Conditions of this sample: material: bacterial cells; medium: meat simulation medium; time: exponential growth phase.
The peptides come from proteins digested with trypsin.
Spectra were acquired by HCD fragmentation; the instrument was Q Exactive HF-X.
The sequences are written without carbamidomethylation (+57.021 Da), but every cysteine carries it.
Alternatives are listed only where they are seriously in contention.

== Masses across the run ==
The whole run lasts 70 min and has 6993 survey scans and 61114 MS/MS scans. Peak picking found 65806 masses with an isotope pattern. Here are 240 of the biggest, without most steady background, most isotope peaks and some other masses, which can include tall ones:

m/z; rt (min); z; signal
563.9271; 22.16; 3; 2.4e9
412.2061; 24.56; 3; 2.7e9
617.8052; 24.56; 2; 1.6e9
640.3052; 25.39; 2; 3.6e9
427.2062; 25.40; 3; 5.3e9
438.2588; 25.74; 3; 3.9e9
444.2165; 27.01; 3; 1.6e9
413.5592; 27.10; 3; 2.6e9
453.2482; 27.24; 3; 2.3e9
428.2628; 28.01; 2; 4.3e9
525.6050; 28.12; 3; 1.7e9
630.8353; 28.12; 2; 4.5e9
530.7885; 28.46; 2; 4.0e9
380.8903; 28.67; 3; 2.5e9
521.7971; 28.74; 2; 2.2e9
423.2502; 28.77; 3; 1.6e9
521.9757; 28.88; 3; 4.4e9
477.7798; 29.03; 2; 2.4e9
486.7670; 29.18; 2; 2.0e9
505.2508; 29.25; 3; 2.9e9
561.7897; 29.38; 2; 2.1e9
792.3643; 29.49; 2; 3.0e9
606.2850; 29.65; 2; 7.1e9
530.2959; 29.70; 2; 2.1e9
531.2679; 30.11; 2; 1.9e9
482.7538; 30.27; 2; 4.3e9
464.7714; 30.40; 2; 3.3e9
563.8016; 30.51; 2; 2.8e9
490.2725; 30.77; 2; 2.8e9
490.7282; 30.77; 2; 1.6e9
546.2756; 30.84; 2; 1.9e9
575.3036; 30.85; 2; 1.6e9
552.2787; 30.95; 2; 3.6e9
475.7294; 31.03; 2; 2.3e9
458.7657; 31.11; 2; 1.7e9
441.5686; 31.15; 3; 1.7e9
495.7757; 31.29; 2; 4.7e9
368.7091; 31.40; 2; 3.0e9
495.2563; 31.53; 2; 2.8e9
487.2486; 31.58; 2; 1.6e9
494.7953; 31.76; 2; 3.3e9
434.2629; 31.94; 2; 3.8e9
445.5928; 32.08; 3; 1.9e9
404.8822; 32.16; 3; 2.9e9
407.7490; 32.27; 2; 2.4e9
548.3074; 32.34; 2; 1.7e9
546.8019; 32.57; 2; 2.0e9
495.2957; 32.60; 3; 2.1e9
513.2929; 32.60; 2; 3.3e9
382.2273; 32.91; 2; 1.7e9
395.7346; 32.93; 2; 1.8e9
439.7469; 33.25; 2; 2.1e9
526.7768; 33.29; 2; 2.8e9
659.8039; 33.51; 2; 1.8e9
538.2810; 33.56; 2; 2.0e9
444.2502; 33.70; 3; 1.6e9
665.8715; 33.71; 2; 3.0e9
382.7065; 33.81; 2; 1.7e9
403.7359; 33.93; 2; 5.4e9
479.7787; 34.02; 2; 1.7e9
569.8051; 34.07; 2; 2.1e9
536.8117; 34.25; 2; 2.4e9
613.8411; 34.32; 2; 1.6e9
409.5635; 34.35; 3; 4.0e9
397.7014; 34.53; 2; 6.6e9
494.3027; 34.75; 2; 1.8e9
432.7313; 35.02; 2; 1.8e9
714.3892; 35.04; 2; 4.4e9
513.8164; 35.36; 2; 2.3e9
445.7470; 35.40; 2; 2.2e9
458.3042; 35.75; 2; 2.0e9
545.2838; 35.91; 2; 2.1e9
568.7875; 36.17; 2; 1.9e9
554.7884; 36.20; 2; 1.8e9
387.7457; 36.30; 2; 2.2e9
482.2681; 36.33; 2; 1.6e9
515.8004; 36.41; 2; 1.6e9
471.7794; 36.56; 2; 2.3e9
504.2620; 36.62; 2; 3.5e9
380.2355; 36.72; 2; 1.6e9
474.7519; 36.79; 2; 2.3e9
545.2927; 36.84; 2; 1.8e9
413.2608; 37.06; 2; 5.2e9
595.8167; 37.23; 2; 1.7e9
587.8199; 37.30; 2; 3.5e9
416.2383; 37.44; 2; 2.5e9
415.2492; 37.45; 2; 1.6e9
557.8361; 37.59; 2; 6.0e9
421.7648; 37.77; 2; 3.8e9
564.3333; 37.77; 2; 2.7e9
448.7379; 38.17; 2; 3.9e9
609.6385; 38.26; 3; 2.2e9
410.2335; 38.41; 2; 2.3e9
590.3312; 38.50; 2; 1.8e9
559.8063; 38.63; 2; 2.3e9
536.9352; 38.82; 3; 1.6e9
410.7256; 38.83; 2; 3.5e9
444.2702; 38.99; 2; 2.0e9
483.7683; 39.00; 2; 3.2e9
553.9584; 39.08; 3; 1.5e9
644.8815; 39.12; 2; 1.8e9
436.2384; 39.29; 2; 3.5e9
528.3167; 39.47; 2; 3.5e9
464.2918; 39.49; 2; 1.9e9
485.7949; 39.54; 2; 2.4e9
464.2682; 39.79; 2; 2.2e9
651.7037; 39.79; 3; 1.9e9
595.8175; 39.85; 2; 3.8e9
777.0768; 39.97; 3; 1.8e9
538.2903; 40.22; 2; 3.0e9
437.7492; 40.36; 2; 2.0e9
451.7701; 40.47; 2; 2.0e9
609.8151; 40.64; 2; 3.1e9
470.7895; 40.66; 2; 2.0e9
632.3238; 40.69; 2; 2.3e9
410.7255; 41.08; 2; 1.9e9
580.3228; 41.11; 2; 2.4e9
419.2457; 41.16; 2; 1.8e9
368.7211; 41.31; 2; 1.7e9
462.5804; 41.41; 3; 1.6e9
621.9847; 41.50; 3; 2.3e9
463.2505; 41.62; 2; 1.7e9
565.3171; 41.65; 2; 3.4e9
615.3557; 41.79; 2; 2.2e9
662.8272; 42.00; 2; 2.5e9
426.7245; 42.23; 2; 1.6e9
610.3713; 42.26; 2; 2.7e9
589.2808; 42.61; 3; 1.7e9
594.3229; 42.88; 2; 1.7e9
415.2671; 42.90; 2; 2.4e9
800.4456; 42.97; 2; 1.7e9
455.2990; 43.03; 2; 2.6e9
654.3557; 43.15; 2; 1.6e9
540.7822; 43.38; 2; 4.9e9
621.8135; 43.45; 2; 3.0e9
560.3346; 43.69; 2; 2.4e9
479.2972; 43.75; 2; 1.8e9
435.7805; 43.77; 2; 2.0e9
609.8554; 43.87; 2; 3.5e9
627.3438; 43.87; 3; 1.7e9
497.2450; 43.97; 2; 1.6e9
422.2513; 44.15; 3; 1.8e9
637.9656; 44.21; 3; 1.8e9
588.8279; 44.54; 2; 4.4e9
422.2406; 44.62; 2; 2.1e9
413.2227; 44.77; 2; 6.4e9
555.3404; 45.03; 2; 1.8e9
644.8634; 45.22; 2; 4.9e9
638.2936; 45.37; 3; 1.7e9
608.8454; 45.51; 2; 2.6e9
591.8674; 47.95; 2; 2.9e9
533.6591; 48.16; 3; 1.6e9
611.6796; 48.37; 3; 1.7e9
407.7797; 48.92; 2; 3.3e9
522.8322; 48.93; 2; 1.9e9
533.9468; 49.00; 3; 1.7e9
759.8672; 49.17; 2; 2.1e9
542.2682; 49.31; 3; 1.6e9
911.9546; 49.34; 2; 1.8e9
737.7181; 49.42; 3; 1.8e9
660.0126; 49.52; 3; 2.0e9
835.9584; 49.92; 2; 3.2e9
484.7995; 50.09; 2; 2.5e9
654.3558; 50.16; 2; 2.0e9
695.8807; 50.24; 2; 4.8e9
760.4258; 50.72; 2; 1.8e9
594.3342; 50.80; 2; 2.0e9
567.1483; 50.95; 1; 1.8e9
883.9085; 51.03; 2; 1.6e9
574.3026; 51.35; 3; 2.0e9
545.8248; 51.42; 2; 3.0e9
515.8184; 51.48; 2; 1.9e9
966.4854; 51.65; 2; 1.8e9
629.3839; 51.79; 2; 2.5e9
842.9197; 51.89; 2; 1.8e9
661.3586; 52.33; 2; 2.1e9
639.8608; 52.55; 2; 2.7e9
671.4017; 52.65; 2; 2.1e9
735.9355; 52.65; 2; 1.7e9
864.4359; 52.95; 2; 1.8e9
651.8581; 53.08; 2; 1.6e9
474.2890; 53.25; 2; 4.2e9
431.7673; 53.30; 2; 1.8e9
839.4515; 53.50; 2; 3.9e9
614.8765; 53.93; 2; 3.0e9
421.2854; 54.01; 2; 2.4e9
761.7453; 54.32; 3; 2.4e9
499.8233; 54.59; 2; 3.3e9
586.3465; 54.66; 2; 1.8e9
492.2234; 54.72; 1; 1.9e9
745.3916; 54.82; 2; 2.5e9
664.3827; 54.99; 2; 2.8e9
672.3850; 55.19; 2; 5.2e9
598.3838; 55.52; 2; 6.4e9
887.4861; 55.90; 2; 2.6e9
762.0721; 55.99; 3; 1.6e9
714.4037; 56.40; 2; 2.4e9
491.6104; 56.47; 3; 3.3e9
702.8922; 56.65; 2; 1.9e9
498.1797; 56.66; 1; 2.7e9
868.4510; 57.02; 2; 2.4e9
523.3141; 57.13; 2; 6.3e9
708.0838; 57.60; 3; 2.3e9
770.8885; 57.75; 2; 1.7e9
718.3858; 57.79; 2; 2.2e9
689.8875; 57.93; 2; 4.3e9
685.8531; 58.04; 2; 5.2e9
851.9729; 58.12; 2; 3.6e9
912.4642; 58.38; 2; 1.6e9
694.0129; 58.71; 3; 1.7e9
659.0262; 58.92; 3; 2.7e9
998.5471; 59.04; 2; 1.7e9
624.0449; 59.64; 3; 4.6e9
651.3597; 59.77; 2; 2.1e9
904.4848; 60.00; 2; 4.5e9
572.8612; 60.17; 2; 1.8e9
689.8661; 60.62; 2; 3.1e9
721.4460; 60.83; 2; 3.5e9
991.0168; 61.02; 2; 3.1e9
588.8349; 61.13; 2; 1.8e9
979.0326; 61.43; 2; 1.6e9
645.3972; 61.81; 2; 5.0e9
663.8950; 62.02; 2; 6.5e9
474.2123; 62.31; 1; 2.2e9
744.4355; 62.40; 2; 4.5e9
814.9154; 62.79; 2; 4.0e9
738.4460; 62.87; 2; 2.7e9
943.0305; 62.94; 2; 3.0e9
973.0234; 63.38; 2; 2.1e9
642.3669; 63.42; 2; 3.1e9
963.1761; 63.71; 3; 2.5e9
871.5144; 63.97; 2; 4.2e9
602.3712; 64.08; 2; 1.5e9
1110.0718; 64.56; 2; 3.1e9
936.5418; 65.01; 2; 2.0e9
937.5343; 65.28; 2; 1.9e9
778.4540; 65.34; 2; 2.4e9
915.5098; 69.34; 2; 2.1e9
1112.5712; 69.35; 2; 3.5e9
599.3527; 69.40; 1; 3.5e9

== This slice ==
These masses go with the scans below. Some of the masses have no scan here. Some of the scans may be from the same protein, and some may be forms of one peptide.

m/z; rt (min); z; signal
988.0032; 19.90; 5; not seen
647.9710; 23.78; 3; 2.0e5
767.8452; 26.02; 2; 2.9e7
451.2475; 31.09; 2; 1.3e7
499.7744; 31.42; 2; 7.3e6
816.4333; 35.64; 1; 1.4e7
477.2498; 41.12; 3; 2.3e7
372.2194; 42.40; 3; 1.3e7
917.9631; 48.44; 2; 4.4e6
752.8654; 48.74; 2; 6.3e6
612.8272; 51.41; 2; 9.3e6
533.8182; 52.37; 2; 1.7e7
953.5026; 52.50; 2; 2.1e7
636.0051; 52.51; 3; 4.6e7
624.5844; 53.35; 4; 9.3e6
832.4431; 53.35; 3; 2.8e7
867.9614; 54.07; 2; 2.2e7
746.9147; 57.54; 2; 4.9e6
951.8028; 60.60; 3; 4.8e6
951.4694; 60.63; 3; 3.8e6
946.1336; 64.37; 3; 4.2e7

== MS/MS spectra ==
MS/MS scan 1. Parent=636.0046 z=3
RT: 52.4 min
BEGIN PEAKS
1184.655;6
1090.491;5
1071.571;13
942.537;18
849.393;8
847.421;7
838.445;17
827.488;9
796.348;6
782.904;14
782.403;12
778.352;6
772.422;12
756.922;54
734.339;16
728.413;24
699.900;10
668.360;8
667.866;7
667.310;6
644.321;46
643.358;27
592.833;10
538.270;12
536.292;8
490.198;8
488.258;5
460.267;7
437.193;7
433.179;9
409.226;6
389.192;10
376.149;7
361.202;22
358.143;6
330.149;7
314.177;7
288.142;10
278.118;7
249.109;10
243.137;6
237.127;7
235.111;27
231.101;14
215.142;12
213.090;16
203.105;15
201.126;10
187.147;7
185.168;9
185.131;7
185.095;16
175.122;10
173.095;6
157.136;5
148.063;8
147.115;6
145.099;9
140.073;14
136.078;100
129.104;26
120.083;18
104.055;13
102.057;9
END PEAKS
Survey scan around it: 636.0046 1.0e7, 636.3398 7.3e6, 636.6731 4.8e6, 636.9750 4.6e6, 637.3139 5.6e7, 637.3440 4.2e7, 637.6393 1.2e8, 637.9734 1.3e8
Putative IDs: {"ETYGGLTLEGLKPGEWR": "very strong, 99%"}
Peak annotations: 175.122 = y1; 361.202 = y2; 644.321 = y5; 772.422 = y6; 942.537 = y8; 1071.571 = y9; 536.292 = y9²⁺; 1184.655 = y10; 592.833 = y10²⁺; 643.358 = y11²⁺; 699.900 = y12²⁺; 728.413 = y13²⁺; 756.922 = y14²⁺; 231.101 = b2; 213.090 = b2-H2O; 433.179 = b4-H2O; 490.198 = b5-H2O; 102.057 = a1; 203.105 = a2; 187.147 = LT-CO internal; 215.142 = LT internal; 243.137 = LE internal; 278.118 = YGG internal; 136.078 = imm(Y)

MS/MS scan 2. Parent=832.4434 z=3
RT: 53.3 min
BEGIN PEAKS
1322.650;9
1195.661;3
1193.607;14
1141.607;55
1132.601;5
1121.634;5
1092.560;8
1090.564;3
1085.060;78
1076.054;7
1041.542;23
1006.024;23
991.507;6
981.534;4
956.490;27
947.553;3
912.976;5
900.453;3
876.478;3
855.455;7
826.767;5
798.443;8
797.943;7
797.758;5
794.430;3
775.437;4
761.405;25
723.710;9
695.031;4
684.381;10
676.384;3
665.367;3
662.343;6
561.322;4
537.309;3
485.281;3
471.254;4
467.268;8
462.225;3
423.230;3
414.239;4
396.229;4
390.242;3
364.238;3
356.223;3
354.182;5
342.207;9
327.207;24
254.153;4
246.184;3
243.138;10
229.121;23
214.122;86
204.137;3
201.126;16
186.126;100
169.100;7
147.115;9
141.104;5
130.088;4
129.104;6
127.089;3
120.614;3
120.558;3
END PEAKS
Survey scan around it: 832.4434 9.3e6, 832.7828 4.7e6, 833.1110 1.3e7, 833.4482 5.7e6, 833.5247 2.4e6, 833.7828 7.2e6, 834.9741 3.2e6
Putative IDs: {"NVISAVSDDKDRPVVTDFFGSVK": "very strong, 99%"}
Peak annotations: 147.115 = y1; 246.184 = y2; 390.242 = y4; 537.309 = y5; 684.381 = y6; 900.453 = y8; 1195.661 = y11; 676.384 = y12²⁺; 797.943 = y14²⁺; 855.455 = y15²⁺; 912.976 = y16²⁺; 956.490 = y17²⁺; 1006.024 = y18²⁺; 1041.542 = y19²⁺; 1085.060 = y20²⁺; 723.710 = y20³⁺; 1141.607 = y21²⁺; 761.405 = y21³⁺; 794.430 = y22³⁺; 214.122 = b2; 327.207 = b3; 414.239 = b4; 485.281 = b5; 798.443 = b15²⁺; 129.104 = y1-H2O; 130.088 = y1-NH3; 981.534 = y9-H2O; 1076.054 = y20-H2O²⁺; 1132.601 = y21-H2O²⁺; 396.229 = b4-H2O; 467.268 = b5-H2O; 186.126 = a2; 826.767 = precursor-NH3³⁺; 201.126 = IS internal
Probable second peptide in the scan: DLLETTDTLSLEEGK (2+, m/z 832.43): 204.137 = y2; 229.121 = b2; 342.207 = b3; 462.225 = y4; 471.254 = b4; 662.343 = y6; 876.478 = y8; 991.507 = y9; 1092.560 = y10; 1193.607 = y11; 1322.650 = y12

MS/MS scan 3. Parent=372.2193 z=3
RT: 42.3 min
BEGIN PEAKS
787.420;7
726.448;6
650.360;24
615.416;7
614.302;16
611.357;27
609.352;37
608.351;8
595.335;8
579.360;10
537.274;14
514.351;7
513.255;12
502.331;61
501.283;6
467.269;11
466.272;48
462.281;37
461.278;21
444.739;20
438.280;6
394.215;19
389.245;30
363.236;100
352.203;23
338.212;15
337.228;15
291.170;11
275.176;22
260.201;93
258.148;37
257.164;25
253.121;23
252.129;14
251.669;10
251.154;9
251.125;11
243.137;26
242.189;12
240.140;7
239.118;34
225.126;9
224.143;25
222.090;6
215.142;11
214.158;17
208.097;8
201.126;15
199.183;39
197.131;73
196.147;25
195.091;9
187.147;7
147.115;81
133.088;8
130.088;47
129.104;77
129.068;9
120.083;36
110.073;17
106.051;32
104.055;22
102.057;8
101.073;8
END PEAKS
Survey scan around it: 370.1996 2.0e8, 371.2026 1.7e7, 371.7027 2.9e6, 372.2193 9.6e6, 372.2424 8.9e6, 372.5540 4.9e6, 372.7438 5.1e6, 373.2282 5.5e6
Putative IDs: {"LITHLFDQK": "very strong, 99%"}
Peak annotations: 147.115 = y1; 275.176 = y2; 537.274 = y4; 650.360 = y5; 787.420 = y6; 394.215 = y6²⁺; 444.739 = y7²⁺; 501.283 = y8²⁺; 129.104 = y1-H2O; 130.088 = y1-NH3; 257.164 = y2-H2O; 258.148 = y2-NH3; 224.143 = b4-H2O²⁺; 199.183 = a2; 352.203 = ITH internal; 513.255 = HLFD internal; 101.073 = imm(Q); 110.073 = imm(H); 120.083 = imm(F)

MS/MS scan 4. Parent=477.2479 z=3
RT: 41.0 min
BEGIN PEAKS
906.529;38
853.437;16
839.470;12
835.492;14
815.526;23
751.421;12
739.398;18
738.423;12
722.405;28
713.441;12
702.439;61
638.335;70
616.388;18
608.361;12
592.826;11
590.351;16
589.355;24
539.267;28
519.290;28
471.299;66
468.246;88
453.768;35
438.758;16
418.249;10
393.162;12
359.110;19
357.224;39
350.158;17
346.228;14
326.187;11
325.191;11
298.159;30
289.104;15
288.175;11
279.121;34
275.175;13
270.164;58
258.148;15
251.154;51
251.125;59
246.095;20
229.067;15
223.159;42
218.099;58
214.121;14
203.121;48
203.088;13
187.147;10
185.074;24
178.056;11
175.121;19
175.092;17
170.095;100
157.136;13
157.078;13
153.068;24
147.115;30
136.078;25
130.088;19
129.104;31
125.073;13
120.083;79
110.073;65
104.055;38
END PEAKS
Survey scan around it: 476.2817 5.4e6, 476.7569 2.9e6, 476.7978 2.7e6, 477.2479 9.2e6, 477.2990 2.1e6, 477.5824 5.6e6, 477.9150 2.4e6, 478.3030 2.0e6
Putative IDs: {"NMFMAINHPVQK": "very strong, 99%"}
Peak annotations: 147.115 = y1; 275.175 = y2; 471.299 = y4; 608.361 = y5; 722.405 = y6; 835.492 = y7; 418.249 = y7²⁺; 906.529 = y8; 453.768 = y8²⁺; 519.290 = y9²⁺; 592.826 = y10²⁺; 246.095 = b2; 393.162 = b3; 129.104 = y1-H2O; 130.088 = y1-NH3; 258.148 = y2-NH3; 229.067 = b2-NH3; 218.099 = a2; 325.191 = PVQ internal; 350.158 = FMA internal; 104.055 = imm(M); 110.073 = imm(H); 120.083 = imm(F)

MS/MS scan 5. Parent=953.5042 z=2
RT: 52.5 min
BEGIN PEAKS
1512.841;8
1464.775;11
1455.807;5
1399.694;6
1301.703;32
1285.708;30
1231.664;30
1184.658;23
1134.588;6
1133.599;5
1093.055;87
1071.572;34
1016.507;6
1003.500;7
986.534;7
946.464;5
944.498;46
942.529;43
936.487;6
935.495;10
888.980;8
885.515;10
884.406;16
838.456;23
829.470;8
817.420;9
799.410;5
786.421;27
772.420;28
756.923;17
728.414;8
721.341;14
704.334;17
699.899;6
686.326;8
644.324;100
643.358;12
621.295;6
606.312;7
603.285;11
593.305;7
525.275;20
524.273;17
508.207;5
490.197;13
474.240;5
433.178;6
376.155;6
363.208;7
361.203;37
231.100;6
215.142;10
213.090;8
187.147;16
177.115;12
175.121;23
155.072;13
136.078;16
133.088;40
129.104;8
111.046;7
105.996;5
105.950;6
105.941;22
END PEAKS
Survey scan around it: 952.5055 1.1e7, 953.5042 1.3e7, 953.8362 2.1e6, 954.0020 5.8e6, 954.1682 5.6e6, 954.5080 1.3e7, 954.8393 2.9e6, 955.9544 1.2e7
Same neutral mass as scan 1, in a different charge state and at about the same time. The peaks in common include that scan's y6, y8, y9, y10, y11²⁺, y12²⁺, y13²⁺ and y14²⁺.
Putative IDs: {"ETYGGLTLEGLKPGEWR": "very strong, 99%"}
Peak annotations: 175.121 = y1; 361.203 = y2; 644.324 = y5; 772.420 = y6; 885.515 = y7; 942.529 = y8; 1071.572 = y9; 1184.658 = y10; 1285.708 = y11; 643.358 = y11²⁺; 699.899 = y12²⁺; 1455.807 = y13; 728.414 = y13²⁺; 1512.841 = y14; 756.923 = y14²⁺; 838.456 = y15²⁺; 888.980 = y16²⁺; 231.100 = b2; 508.207 = b5; 621.295 = b6; 1134.588 = b11; 213.090 = b2-H2O; 376.155 = b3-H2O; 433.178 = b4-H2O; 490.197 = b5-H2O; 603.285 = b6-H2O; 704.334 = b7-H2O; 817.420 = b8-H2O; 946.464 = b9-H2O; 593.305 = a6; 944.498 = precursor-H2O²⁺; 187.147 = LT-CO internal; 215.142 = LT internal; 136.078 = imm(Y)

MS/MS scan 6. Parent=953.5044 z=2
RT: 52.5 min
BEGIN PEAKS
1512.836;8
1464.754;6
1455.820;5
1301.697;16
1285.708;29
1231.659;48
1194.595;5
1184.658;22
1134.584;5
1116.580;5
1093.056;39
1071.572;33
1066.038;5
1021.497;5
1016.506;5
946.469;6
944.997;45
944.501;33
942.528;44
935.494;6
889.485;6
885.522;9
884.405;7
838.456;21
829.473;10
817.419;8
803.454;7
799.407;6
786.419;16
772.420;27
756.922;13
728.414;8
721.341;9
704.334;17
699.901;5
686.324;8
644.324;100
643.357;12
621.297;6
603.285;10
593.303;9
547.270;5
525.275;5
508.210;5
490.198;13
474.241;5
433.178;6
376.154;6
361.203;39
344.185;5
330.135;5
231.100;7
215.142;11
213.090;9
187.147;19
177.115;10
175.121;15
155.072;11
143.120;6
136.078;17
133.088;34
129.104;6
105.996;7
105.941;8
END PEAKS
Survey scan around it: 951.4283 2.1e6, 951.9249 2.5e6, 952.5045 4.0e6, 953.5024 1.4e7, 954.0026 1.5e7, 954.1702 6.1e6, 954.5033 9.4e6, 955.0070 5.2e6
Same precursor as scan 5 and at about the same time. The peaks in common include that scan's y11, y11²⁺, y12²⁺, y13, y13²⁺, y14, y14²⁺ and y15²⁺.
Putative IDs: {"ETYGGLTLEGLKPGEWR": "very strong, 99%"}
Peak annotations: 175.121 = y1; 361.203 = y2; 547.270 = y4; 644.324 = y5; 772.420 = y6; 942.528 = y8; 1071.572 = y9; 1184.658 = y10; 1285.708 = y11; 643.357 = y11²⁺; 699.901 = y12²⁺; 1455.820 = y13; 728.414 = y13²⁺; 1512.836 = y14; 756.922 = y14²⁺; 838.456 = y15²⁺; 231.100 = b2; 508.210 = b5; 621.297 = b6; 1021.497 = b10; 1134.584 = b11; 213.090 = b2-H2O; 376.154 = b3-H2O; 433.178 = b4-H2O; 490.198 = b5-H2O; 603.285 = b6-H2O; 704.334 = b7-H2O; 817.419 = b8-H2O; 946.469 = b9-H2O; 1116.580 = b11-H2O; 593.303 = a6; 944.501 = precursor-H2O²⁺; 944.997 = precursor-NH3²⁺; 187.147 = LT-CO internal; 215.142 = LT internal; 344.185 = TLE internal; 136.078 = imm(Y)

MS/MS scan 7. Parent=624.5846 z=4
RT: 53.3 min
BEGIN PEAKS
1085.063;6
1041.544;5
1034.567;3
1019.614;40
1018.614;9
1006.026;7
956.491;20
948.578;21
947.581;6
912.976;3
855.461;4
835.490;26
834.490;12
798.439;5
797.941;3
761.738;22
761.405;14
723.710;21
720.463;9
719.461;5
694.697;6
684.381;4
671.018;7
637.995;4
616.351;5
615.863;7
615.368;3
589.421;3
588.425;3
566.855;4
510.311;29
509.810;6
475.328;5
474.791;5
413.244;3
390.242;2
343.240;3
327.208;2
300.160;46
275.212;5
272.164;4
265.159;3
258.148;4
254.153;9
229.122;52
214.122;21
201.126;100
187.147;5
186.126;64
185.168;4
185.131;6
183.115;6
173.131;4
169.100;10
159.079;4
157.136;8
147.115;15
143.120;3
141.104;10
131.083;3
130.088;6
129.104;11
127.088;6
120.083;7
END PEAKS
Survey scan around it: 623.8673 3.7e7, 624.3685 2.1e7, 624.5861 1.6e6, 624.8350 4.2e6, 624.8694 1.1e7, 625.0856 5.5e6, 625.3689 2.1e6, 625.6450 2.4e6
The same neutral mass as scan 2, at another charge and at about the same time. The peaks in common include that scan's y15²⁺, y16²⁺, y17²⁺, y18²⁺, y19²⁺, y20²⁺, y20³⁺ and y21³⁺.
Putative IDs: {"NVISAVSDDKDRPVVTDFFGSVK": "very strong, 99%"}
Peak annotations: 147.115 = y1; 390.242 = y4; 684.381 = y6; 797.941 = y14²⁺; 855.461 = y15²⁺; 912.976 = y16²⁺; 956.491 = y17²⁺; 637.995 = y17³⁺; 1006.026 = y18²⁺; 671.018 = y18³⁺; 1041.544 = y19²⁺; 694.697 = y19³⁺; 1085.063 = y20²⁺; 723.710 = y20³⁺; 761.405 = y21³⁺; 214.122 = b2; 327.208 = b3; 798.439 = b15²⁺; 129.104 = y1-H2O; 130.088 = y1-NH3; 186.126 = a2; 254.153 = ISA-H2O internal; 258.148 = SAV internal; 272.164 = ISA internal; 120.083 = imm(F); 761.738 = y21³⁺ 13C
Probable second peptide in the scan: DIALDMLSLKK (2+, m/z 623.87): 229.122 = b2; 275.212 = y2; 300.160 = b3; 413.244 = b4; 475.328 = y4; 719.461 = y6; 834.490 = y7; 1018.614 = y9

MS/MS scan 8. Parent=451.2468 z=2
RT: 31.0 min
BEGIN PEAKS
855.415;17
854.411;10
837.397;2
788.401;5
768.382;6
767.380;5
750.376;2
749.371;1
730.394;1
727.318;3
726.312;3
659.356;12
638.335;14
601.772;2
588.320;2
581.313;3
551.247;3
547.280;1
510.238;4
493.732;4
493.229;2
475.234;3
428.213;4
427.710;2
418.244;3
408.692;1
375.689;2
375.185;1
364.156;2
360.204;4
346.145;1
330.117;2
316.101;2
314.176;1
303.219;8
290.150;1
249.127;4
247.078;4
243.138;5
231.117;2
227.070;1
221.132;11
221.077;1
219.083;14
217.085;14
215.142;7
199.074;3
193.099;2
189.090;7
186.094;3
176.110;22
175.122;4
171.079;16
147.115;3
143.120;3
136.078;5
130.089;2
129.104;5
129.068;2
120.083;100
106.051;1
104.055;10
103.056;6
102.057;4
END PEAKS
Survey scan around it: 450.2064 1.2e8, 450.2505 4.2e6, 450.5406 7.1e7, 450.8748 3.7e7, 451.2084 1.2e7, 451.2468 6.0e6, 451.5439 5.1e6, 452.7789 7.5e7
Putative IDs: {"IEALDANR": "strong, 90%"}
Peak annotations: 175.122 = y1; 360.204 = y3; 475.234 = y4; 588.320 = y5; 659.356 = y6; 788.401 = y7; 243.138 = b2; 314.176 = b3; 215.142 = a2; 102.057 = imm(E)
Probable second peptide in the scan: FTDMSEGYDRK (3+, m/z 450.21): 147.115 = y1; 249.127 = b2; 303.219 = y2; 364.156 = b3; 418.244 = y3; 581.313 = y4; 638.335 = y5; 767.380 = y6; 854.411 = y7

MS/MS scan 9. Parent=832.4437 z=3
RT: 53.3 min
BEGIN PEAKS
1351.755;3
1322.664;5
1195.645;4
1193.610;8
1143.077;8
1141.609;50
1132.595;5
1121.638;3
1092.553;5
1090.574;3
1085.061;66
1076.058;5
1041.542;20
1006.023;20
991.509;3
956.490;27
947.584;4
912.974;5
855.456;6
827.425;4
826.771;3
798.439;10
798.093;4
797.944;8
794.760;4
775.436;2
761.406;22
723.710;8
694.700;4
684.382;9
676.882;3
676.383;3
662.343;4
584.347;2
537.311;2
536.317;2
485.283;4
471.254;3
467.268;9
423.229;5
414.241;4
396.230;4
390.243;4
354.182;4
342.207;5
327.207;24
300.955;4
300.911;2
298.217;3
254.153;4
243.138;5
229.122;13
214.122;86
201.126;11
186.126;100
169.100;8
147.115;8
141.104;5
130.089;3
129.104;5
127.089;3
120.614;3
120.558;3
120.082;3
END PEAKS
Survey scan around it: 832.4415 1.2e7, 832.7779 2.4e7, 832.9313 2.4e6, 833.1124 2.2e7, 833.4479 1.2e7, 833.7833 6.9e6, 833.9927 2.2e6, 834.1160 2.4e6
The same neutral mass as scan 7, at another charge and at about the same time. Recurring here: that scan's y15²⁺, y16²⁺, y17²⁺, y18²⁺, y19²⁺, y20²⁺, y20³⁺ and y21³⁺.
Putative IDs: {"NVISAVSDDKDRPVVTDFFGSVK": "very strong, 99%"}
Peak annotations: 147.115 = y1; 390.243 = y4; 537.311 = y5; 684.382 = y6; 1195.645 = y11; 1351.755 = y12; 676.383 = y12²⁺; 797.944 = y14²⁺; 855.456 = y15²⁺; 912.974 = y16²⁺; 956.490 = y17²⁺; 1006.023 = y18²⁺; 1041.542 = y19²⁺; 1085.061 = y20²⁺; 723.710 = y20³⁺; 1141.609 = y21²⁺; 761.406 = y21³⁺; 214.122 = b2; 327.207 = b3; 414.241 = b4; 485.283 = b5; 584.347 = b6; 798.439 = b15²⁺; 129.104 = y1-H2O; 130.089 = y1-NH3; 1076.058 = y20-H2O²⁺; 1132.595 = y21-H2O²⁺; 396.230 = b4-H2O; 467.268 = b5-H2O; 186.126 = a2; 826.771 = precursor-NH3³⁺; 201.126 = IS internal; 120.082 = imm(F); 676.882 = y12²⁺ 13C
Probable second peptide in the scan: DLLETTDTLSLEEGK (2+, m/z 832.43): 229.122 = b2; 342.207 = b3; 471.254 = b4; 662.343 = y6; 775.436 = y7; 991.509 = y9; 1092.553 = y10; 1193.610 = y11

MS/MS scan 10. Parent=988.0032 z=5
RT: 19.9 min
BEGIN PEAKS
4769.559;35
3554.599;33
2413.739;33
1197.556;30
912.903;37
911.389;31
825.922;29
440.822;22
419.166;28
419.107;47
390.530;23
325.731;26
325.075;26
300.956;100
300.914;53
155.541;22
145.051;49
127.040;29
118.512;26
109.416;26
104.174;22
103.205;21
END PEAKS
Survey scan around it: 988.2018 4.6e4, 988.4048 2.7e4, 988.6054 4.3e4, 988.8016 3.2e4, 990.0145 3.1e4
Putative IDs: not identified

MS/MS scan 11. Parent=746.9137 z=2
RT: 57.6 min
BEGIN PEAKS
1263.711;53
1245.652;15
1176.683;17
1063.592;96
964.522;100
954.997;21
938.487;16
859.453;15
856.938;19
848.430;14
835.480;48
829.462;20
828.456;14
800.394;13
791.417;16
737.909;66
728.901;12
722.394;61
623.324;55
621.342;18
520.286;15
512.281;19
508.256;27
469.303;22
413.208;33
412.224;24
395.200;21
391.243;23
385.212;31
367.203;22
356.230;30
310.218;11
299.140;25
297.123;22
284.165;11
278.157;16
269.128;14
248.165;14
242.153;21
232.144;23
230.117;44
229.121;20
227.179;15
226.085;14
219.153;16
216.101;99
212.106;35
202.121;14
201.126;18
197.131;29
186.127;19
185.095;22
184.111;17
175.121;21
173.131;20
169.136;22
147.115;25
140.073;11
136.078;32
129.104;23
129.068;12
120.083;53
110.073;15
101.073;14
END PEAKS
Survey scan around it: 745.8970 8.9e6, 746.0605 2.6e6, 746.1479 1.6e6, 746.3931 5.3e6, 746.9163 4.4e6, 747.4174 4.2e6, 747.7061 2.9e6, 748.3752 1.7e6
Putative IDs: {"QTSIVEITIFEGR": "very strong, 99%"}
Peak annotations: 175.121 = y1; 232.144 = y2; 508.256 = y4; 621.342 = y5; 722.394 = y6; 835.480 = y7; 964.522 = y8; 1063.592 = y9; 1176.683 = y10; 1263.711 = y11; 230.117 = b2; 212.106 = b2-H2O; 299.140 = b3-H2O; 412.224 = b4-H2O; 413.208 = b4-NH3; 512.281 = b5-NH3; 101.073 = a1; 202.121 = a2; 737.909 = precursor-H2O²⁺; 173.131 = SI-CO internal; 201.126 = SI internal; 229.121 = VE internal; 120.083 = imm(F)

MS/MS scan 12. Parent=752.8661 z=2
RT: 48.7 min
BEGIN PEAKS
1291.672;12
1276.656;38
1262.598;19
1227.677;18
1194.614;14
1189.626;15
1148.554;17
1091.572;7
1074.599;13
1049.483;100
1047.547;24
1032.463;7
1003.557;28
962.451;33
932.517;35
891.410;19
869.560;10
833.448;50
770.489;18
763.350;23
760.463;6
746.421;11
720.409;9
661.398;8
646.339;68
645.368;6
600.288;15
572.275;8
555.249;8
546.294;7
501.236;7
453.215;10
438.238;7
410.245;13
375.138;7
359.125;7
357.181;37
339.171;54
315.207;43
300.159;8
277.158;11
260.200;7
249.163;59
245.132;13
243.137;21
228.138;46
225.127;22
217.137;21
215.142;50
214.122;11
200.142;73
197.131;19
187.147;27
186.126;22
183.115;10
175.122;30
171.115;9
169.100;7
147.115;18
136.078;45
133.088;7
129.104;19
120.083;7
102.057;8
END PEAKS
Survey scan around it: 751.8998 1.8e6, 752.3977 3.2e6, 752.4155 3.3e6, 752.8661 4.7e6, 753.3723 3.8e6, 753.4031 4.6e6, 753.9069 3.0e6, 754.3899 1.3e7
Putative IDs: {"ELNVSAQYFYDR": "very strong, 99%"}
Peak annotations: 175.122 = y1; 453.215 = y3; 600.288 = y4; 763.350 = y5; 891.410 = y6; 962.451 = y7; 1049.483 = y8; 1148.554 = y9; 1262.598 = y10; 243.137 = b2; 357.181 = b3; 1032.463 = y8-NH3; 225.127 = b2-H2O; 339.171 = b3-H2O; 438.238 = b4-H2O; 102.057 = a1; 215.142 = a2; 120.083 = imm(F); 136.078 = imm(Y)
Probable second peptide in the scan: NLSDAAVSTVEIER (2+, m/z 752.40): 228.138 = b2; 501.236 = b5; 546.294 = y4; 572.275 = b6; 645.368 = y5; 833.448 = y7; 932.517 = y8; 1003.557 = y9; 1074.599 = y10; 1189.626 = y11; 1276.656 = y12

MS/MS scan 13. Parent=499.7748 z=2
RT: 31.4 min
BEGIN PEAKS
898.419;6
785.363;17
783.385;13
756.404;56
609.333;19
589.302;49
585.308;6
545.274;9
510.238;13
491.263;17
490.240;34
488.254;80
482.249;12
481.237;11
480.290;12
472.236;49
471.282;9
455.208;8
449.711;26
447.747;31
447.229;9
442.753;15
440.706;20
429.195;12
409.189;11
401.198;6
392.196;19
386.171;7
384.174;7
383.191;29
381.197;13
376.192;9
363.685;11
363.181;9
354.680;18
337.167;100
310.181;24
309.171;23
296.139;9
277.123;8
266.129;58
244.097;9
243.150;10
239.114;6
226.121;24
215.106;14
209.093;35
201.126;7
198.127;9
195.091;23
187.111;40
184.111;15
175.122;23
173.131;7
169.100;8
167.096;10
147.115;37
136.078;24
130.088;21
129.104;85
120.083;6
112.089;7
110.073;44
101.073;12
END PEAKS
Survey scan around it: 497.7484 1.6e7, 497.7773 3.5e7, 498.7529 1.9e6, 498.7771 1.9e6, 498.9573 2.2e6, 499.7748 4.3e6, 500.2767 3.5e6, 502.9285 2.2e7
Putative IDs: {"NKFEVAYK": "very strong, 99%"}
Peak annotations: 147.115 = y1; 310.181 = y2; 480.290 = y4; 609.333 = y5; 756.404 = y6; 442.753 = y7²⁺; 243.150 = b2; 129.104 = y1-H2O; 130.088 = y1-NH3; 226.121 = b2-NH3; 491.263 = precursor-NH3²⁺; 120.083 = imm(F); 136.078 = imm(Y)

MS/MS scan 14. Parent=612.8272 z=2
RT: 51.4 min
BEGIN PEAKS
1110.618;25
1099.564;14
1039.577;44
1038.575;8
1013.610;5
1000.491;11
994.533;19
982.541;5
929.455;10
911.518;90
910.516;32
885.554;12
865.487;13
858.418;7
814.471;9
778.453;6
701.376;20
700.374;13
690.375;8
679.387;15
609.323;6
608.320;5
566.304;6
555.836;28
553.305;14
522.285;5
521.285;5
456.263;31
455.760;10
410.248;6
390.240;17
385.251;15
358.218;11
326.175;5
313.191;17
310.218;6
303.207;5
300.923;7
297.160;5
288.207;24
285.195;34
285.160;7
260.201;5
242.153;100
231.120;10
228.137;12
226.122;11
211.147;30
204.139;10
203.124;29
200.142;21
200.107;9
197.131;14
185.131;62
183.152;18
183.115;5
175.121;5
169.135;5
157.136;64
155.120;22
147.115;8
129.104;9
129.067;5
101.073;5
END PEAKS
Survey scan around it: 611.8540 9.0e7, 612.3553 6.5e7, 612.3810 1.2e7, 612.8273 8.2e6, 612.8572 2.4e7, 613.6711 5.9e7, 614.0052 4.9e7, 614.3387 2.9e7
Putative IDs: {"VMESVLYDIR": "strong, 90%"}
Peak annotations: 175.121 = y1; 288.207 = y2; 566.304 = y4; 679.387 = y5; 778.453 = y6; 865.487 = y7; 994.533 = y8; 231.120 = b2; 203.124 = a2
Probable second peptide in the scan: IAGAPLFYSVGK (2+, m/z 611.85): 147.115 = y1; 185.131 = b2; 204.139 = y2; 242.153 = b3; 303.207 = y3; 313.191 = b4; 390.240 = y4; 410.248 = b5; 553.305 = y5; 700.374 = y6; 910.516 = y8; 1038.575 = y10

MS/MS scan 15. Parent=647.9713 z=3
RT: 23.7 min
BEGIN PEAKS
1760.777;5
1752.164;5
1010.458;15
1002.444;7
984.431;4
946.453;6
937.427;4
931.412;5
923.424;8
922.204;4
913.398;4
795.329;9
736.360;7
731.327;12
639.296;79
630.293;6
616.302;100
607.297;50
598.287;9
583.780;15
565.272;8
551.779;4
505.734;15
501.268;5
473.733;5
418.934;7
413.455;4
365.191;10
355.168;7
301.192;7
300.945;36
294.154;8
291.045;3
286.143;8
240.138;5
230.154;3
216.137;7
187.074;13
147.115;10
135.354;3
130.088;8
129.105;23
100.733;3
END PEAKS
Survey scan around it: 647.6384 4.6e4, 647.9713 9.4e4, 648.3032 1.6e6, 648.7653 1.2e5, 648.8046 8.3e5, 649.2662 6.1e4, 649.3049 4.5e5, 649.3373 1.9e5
Putative IDs: no confident match

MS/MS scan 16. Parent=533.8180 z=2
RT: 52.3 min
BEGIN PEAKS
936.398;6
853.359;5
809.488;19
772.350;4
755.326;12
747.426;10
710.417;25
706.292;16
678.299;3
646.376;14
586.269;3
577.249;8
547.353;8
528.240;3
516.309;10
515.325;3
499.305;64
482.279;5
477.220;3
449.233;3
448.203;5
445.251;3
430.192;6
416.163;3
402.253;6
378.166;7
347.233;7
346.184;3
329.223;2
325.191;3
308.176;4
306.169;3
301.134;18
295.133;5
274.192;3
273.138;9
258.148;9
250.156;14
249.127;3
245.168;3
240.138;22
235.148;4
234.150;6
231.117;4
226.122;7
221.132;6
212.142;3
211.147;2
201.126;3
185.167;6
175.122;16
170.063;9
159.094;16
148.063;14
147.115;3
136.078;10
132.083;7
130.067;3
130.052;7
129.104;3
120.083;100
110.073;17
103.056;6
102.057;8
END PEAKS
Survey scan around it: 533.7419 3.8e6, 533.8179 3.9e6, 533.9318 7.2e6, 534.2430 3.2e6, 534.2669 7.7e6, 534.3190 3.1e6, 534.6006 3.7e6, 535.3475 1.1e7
Putative IDs: {"GSIVYSILSK": "very strong, 99%"}
Peak annotations: 147.115 = y1; 234.150 = y2; 347.233 = y3; 547.353 = y5; 710.417 = y6; 809.488 = y7; 258.148 = b3; 129.104 = y1-H2O; 329.223 = y3-H2O; 240.138 = b3-H2O; 136.078 = imm(Y)

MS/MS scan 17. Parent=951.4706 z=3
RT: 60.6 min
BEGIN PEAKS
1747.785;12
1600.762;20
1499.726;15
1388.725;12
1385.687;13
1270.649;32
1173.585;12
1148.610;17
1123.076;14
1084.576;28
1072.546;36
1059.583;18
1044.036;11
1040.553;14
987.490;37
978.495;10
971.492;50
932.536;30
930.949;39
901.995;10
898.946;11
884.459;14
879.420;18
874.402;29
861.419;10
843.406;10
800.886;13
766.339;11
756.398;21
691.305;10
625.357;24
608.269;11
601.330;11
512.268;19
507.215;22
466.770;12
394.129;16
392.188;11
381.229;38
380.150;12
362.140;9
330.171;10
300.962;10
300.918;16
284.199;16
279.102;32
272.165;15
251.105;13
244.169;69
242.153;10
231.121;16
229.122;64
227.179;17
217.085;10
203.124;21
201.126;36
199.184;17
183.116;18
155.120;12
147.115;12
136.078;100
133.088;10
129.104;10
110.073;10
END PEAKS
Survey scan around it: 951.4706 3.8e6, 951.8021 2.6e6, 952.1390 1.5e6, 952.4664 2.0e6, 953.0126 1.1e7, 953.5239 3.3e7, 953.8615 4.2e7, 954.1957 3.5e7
Putative IDs: {"LDYDTTGLLLM(+15.99)TNDGELSQMLMHPK": "very strong, 99%"}
Peak annotations: 147.115 = y1; 244.169 = y2; 381.229 = y3; 512.268 = y4; 625.357 = y5; 756.398 = y6; 884.459 = y7; 971.492 = y8; 1084.576 = y9; 1270.649 = y11; 1385.687 = y12; 1499.726 = y13; 1600.762 = y14; 800.886 = y14²⁺; 1747.785 = y15; 874.402 = y15²⁺; 930.949 = y16²⁺; 987.490 = y17²⁺; 1044.036 = y18²⁺; 1072.546 = y19²⁺; 1123.076 = y20²⁺; 1173.585 = y21²⁺; 229.122 = b2; 392.188 = b3; 507.215 = b4; 608.269 = b5; 766.339 = b7; 879.420 = b8; 129.104 = y1-H2O; 898.946 = y16-CH4SO²⁺; 978.495 = y17-H2O²⁺; 691.305 = b6-H2O; 861.419 = b8-H2O; 201.126 = a2; 199.184 = LL-CO internal; 217.085 = DT internal; 227.179 = LL internal; 251.105 = DY-CO internal; 272.165 = TGL internal; 279.102 = DY internal; 284.199 = GLL internal; 330.171 = ELS internal; 362.140 = YDT-H2O internal; 380.150 = YDT internal; 394.129 = DYD internal; 110.073 = imm(H); 136.078 = imm(Y)

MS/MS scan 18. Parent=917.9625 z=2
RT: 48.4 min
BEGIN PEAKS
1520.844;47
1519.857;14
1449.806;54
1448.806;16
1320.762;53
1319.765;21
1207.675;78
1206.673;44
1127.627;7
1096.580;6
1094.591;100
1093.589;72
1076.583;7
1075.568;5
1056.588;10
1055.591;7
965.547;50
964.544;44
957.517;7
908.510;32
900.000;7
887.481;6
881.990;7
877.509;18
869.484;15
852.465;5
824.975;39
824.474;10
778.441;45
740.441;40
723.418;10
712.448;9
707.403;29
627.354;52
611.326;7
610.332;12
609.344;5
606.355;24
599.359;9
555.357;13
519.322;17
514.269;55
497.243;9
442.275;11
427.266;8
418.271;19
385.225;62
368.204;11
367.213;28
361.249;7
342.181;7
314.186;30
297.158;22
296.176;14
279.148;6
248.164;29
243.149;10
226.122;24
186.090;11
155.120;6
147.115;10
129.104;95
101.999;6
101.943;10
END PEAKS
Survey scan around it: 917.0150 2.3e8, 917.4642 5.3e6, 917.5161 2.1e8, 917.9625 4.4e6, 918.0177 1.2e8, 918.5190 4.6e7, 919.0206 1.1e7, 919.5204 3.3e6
Putative IDs: {"NNEPIGLLSYSDNQNR isolated at M+1": "weak, 50%", "VIDGINEDINEAEIYK": "very weak, 10%", "N(+0.98)NEPIGLLSYSDNQNR": "very weak, 5%"}
Peak annotations (first sequence): none

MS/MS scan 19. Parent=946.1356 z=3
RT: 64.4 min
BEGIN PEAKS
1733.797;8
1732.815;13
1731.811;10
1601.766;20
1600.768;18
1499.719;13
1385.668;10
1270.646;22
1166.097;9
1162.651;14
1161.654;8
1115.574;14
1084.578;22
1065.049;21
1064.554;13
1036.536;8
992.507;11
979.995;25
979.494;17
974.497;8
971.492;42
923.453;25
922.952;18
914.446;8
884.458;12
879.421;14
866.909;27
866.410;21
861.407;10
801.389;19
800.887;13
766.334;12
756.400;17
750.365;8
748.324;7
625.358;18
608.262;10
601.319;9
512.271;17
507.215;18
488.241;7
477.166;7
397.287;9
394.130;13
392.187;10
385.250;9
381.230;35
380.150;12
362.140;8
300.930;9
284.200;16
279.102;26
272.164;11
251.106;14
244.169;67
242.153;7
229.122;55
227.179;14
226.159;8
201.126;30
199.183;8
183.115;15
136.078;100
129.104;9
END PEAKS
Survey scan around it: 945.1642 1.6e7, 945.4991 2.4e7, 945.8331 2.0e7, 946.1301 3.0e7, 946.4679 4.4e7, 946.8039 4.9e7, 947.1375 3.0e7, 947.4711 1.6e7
Compared with scan 17, this peptide measures about 16.01 Da lighter. Shared peaks include that scan's y7, y8, y9, y11, y12, y13, y14 and y14²⁺. Moved by the same mass, divided by the ion's charge: that scan's y15 to 1731.811, y15²⁺ to 866.410, y16²⁺ to 922.952, y17²⁺ to 979.494, y19²⁺ to 1064.554.
Putative IDs: {"LDYDTTGLLLMTNDGELSQMLMHPK": "very strong, 99%"}
Peak annotations: 244.169 = y2; 381.230 = y3; 512.271 = y4; 625.358 = y5; 756.400 = y6; 884.458 = y7; 971.492 = y8; 1084.578 = y9; 1270.646 = y11; 1385.668 = y12; 1499.719 = y13; 750.365 = y13²⁺; 1600.768 = y14; 800.887 = y14²⁺; 1731.811 = y15; 866.410 = y15²⁺; 922.952 = y16²⁺; 979.494 = y17²⁺; 1064.554 = y19²⁺; 229.122 = b2; 392.187 = b3; 507.215 = b4; 608.262 = b5; 766.334 = b7; 879.421 = b8; 992.507 = b9; 129.104 = y1-H2O; 226.159 = y2-H2O; 914.446 = y16-NH3²⁺; 748.324 = b7-H2O; 861.407 = b8-H2O; 974.497 = b9-H2O; 201.126 = a2; 199.183 = LL-CO internal; 227.179 = LL internal; 251.106 = DY-CO internal; 272.164 = TGL internal; 279.102 = DY internal; 284.200 = GLL internal; 362.140 = YDT-H2O internal; 380.150 = YDT internal; 385.250 = TGLL internal; 394.130 = DYD internal; 397.287 = GLLL internal; 136.078 = imm(Y); 801.389 = y14²⁺ 13C; 866.909 = y15²⁺ 13C; 923.453 = y16²⁺ 13C; 979.995 = y17²⁺ 13C; 1065.049 = y19²⁺ 13C; 1601.766 = y14 13C; 1732.815 = y15 13C

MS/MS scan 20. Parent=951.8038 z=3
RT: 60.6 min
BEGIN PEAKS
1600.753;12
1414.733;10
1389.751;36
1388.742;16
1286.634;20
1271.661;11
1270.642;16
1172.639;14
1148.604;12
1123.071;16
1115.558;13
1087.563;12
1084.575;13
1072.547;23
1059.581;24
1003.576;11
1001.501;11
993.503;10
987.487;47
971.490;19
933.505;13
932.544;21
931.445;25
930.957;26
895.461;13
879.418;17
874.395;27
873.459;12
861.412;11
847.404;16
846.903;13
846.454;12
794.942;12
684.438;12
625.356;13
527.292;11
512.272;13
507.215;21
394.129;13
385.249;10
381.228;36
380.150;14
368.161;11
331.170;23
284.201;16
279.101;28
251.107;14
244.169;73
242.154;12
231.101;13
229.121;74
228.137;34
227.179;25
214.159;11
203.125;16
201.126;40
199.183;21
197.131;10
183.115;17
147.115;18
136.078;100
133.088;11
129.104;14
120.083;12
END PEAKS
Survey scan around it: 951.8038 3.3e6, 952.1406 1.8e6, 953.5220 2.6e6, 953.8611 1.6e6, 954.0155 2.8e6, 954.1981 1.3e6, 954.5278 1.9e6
Putative IDs: {"LDYDTTGLLLM(+15.99)TNDGELSQMLMHPK isolated at M+1": "very strong, 99%"}
Peak annotations: 147.115 = y1; 244.169 = y2; 381.228 = y3; 512.272 = y4; 625.356 = y5; 971.490 = y8; 1084.575 = y9; 1270.642 = y11; 1600.753 = y14; 874.395 = y15²⁺; 930.957 = y16²⁺; 987.487 = y17²⁺; 1072.547 = y19²⁺; 1123.071 = y20²⁺; 229.121 = b2; 507.215 = b4; 879.418 = b8; 129.104 = y1-H2O; 861.412 = b8-H2O; 201.126 = a2; 199.183 = LL-CO internal; 227.179 = LL internal; 251.107 = DY-CO internal; 279.101 = DY internal; 284.201 = GLL internal; 380.150 = YDT internal; 385.249 = TGLL internal; 394.129 = DYD internal; 136.078 = imm(Y)

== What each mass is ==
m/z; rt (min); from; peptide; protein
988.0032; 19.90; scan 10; not assigned; -
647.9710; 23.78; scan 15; not assigned; -
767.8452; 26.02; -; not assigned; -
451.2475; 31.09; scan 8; IEALDANR; DUF3284 domain-containing protein (A0A2R7ZZI9)
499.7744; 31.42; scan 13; NKFEVAYK; DUF3284 domain-containing protein (A0A2R7ZZI9)
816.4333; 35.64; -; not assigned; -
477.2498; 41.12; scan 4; NMFMAINHPVQK; Pseudouridine synthase (A0AAW8R9C4)
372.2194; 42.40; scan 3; LITHLFDQK; N-acetyltransferase domain-containing protein (A0A7Z8D013)
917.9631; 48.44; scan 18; NNEPIGLLSYSDNQNR isolated at M+1 (only a guess); N-acetyltransferase domain-containing protein (A0A7Z8D013), if the peptide is right
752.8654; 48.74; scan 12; ELNVSAQYFYDR; DUF3284 domain-containing protein (A0A2R7ZZI9)
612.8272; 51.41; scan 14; VMESVLYDIR; DUF3284 domain-containing protein (A0A2R7ZZI9)
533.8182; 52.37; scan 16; GSIVYSILSK; N-acetyltransferase domain-containing protein (A0A7Z8D013)
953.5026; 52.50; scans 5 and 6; ETYGGLTLEGLKPGEWR; Pseudouridine synthase (A0AAW8R9C4)
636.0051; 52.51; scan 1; ETYGGLTLEGLKPGEWR; Pseudouridine synthase (A0AAW8R9C4)
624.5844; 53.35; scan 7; NVISAVSDDKDRPVVTDFFGSVK; Pseudouridine synthase (A0AAW8R9C4)
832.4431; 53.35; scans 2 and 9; NVISAVSDDKDRPVVTDFFGSVK; Pseudouridine synthase (A0AAW8R9C4)
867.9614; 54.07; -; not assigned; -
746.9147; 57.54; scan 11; QTSIVEITIFEGR; Pseudouridine synthase (A0AAW8R9C4)
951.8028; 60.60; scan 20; LDYDTTGLLLM(+15.99)TNDGELSQMLMHPK isolated at M+1; Pseudouridine synthase (A0AAW8R9C4)
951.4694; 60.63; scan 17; LDYDTTGLLLM(+15.99)TNDGELSQMLMHPK; Pseudouridine synthase (A0AAW8R9C4)
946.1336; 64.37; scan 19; LDYDTTGLLLMTNDGELSQMLMHPK; Pseudouridine synthase (A0AAW8R9C4)

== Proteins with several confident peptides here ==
- Scans 1, 2, 4, 5, 6, 7, 9, 11, 17, 19 and 20: 5 peptides of Pseudouridine synthase (MX635_04115, A0AAW8R9C4). These scans cover residues 70-92, 101-125, 174-186, 192-203 and 207-223 of its 245 residues.
- Scans 3 and 16: 2 peptides of N-acetyltransferase domain-containing protein (CKN69_06525, A0A7Z8D013). These scans cover residues 92-101 and 134-142 of its 194 residues. Scan 18 may belong here too.
- Scans 8, 12, 13 and 14: 4 peptides of DUF3284 domain-containing protein (CKN69_01865, A0A2R7ZZI9). These scans cover residues 6-27 and 76-91 of its 137 residues.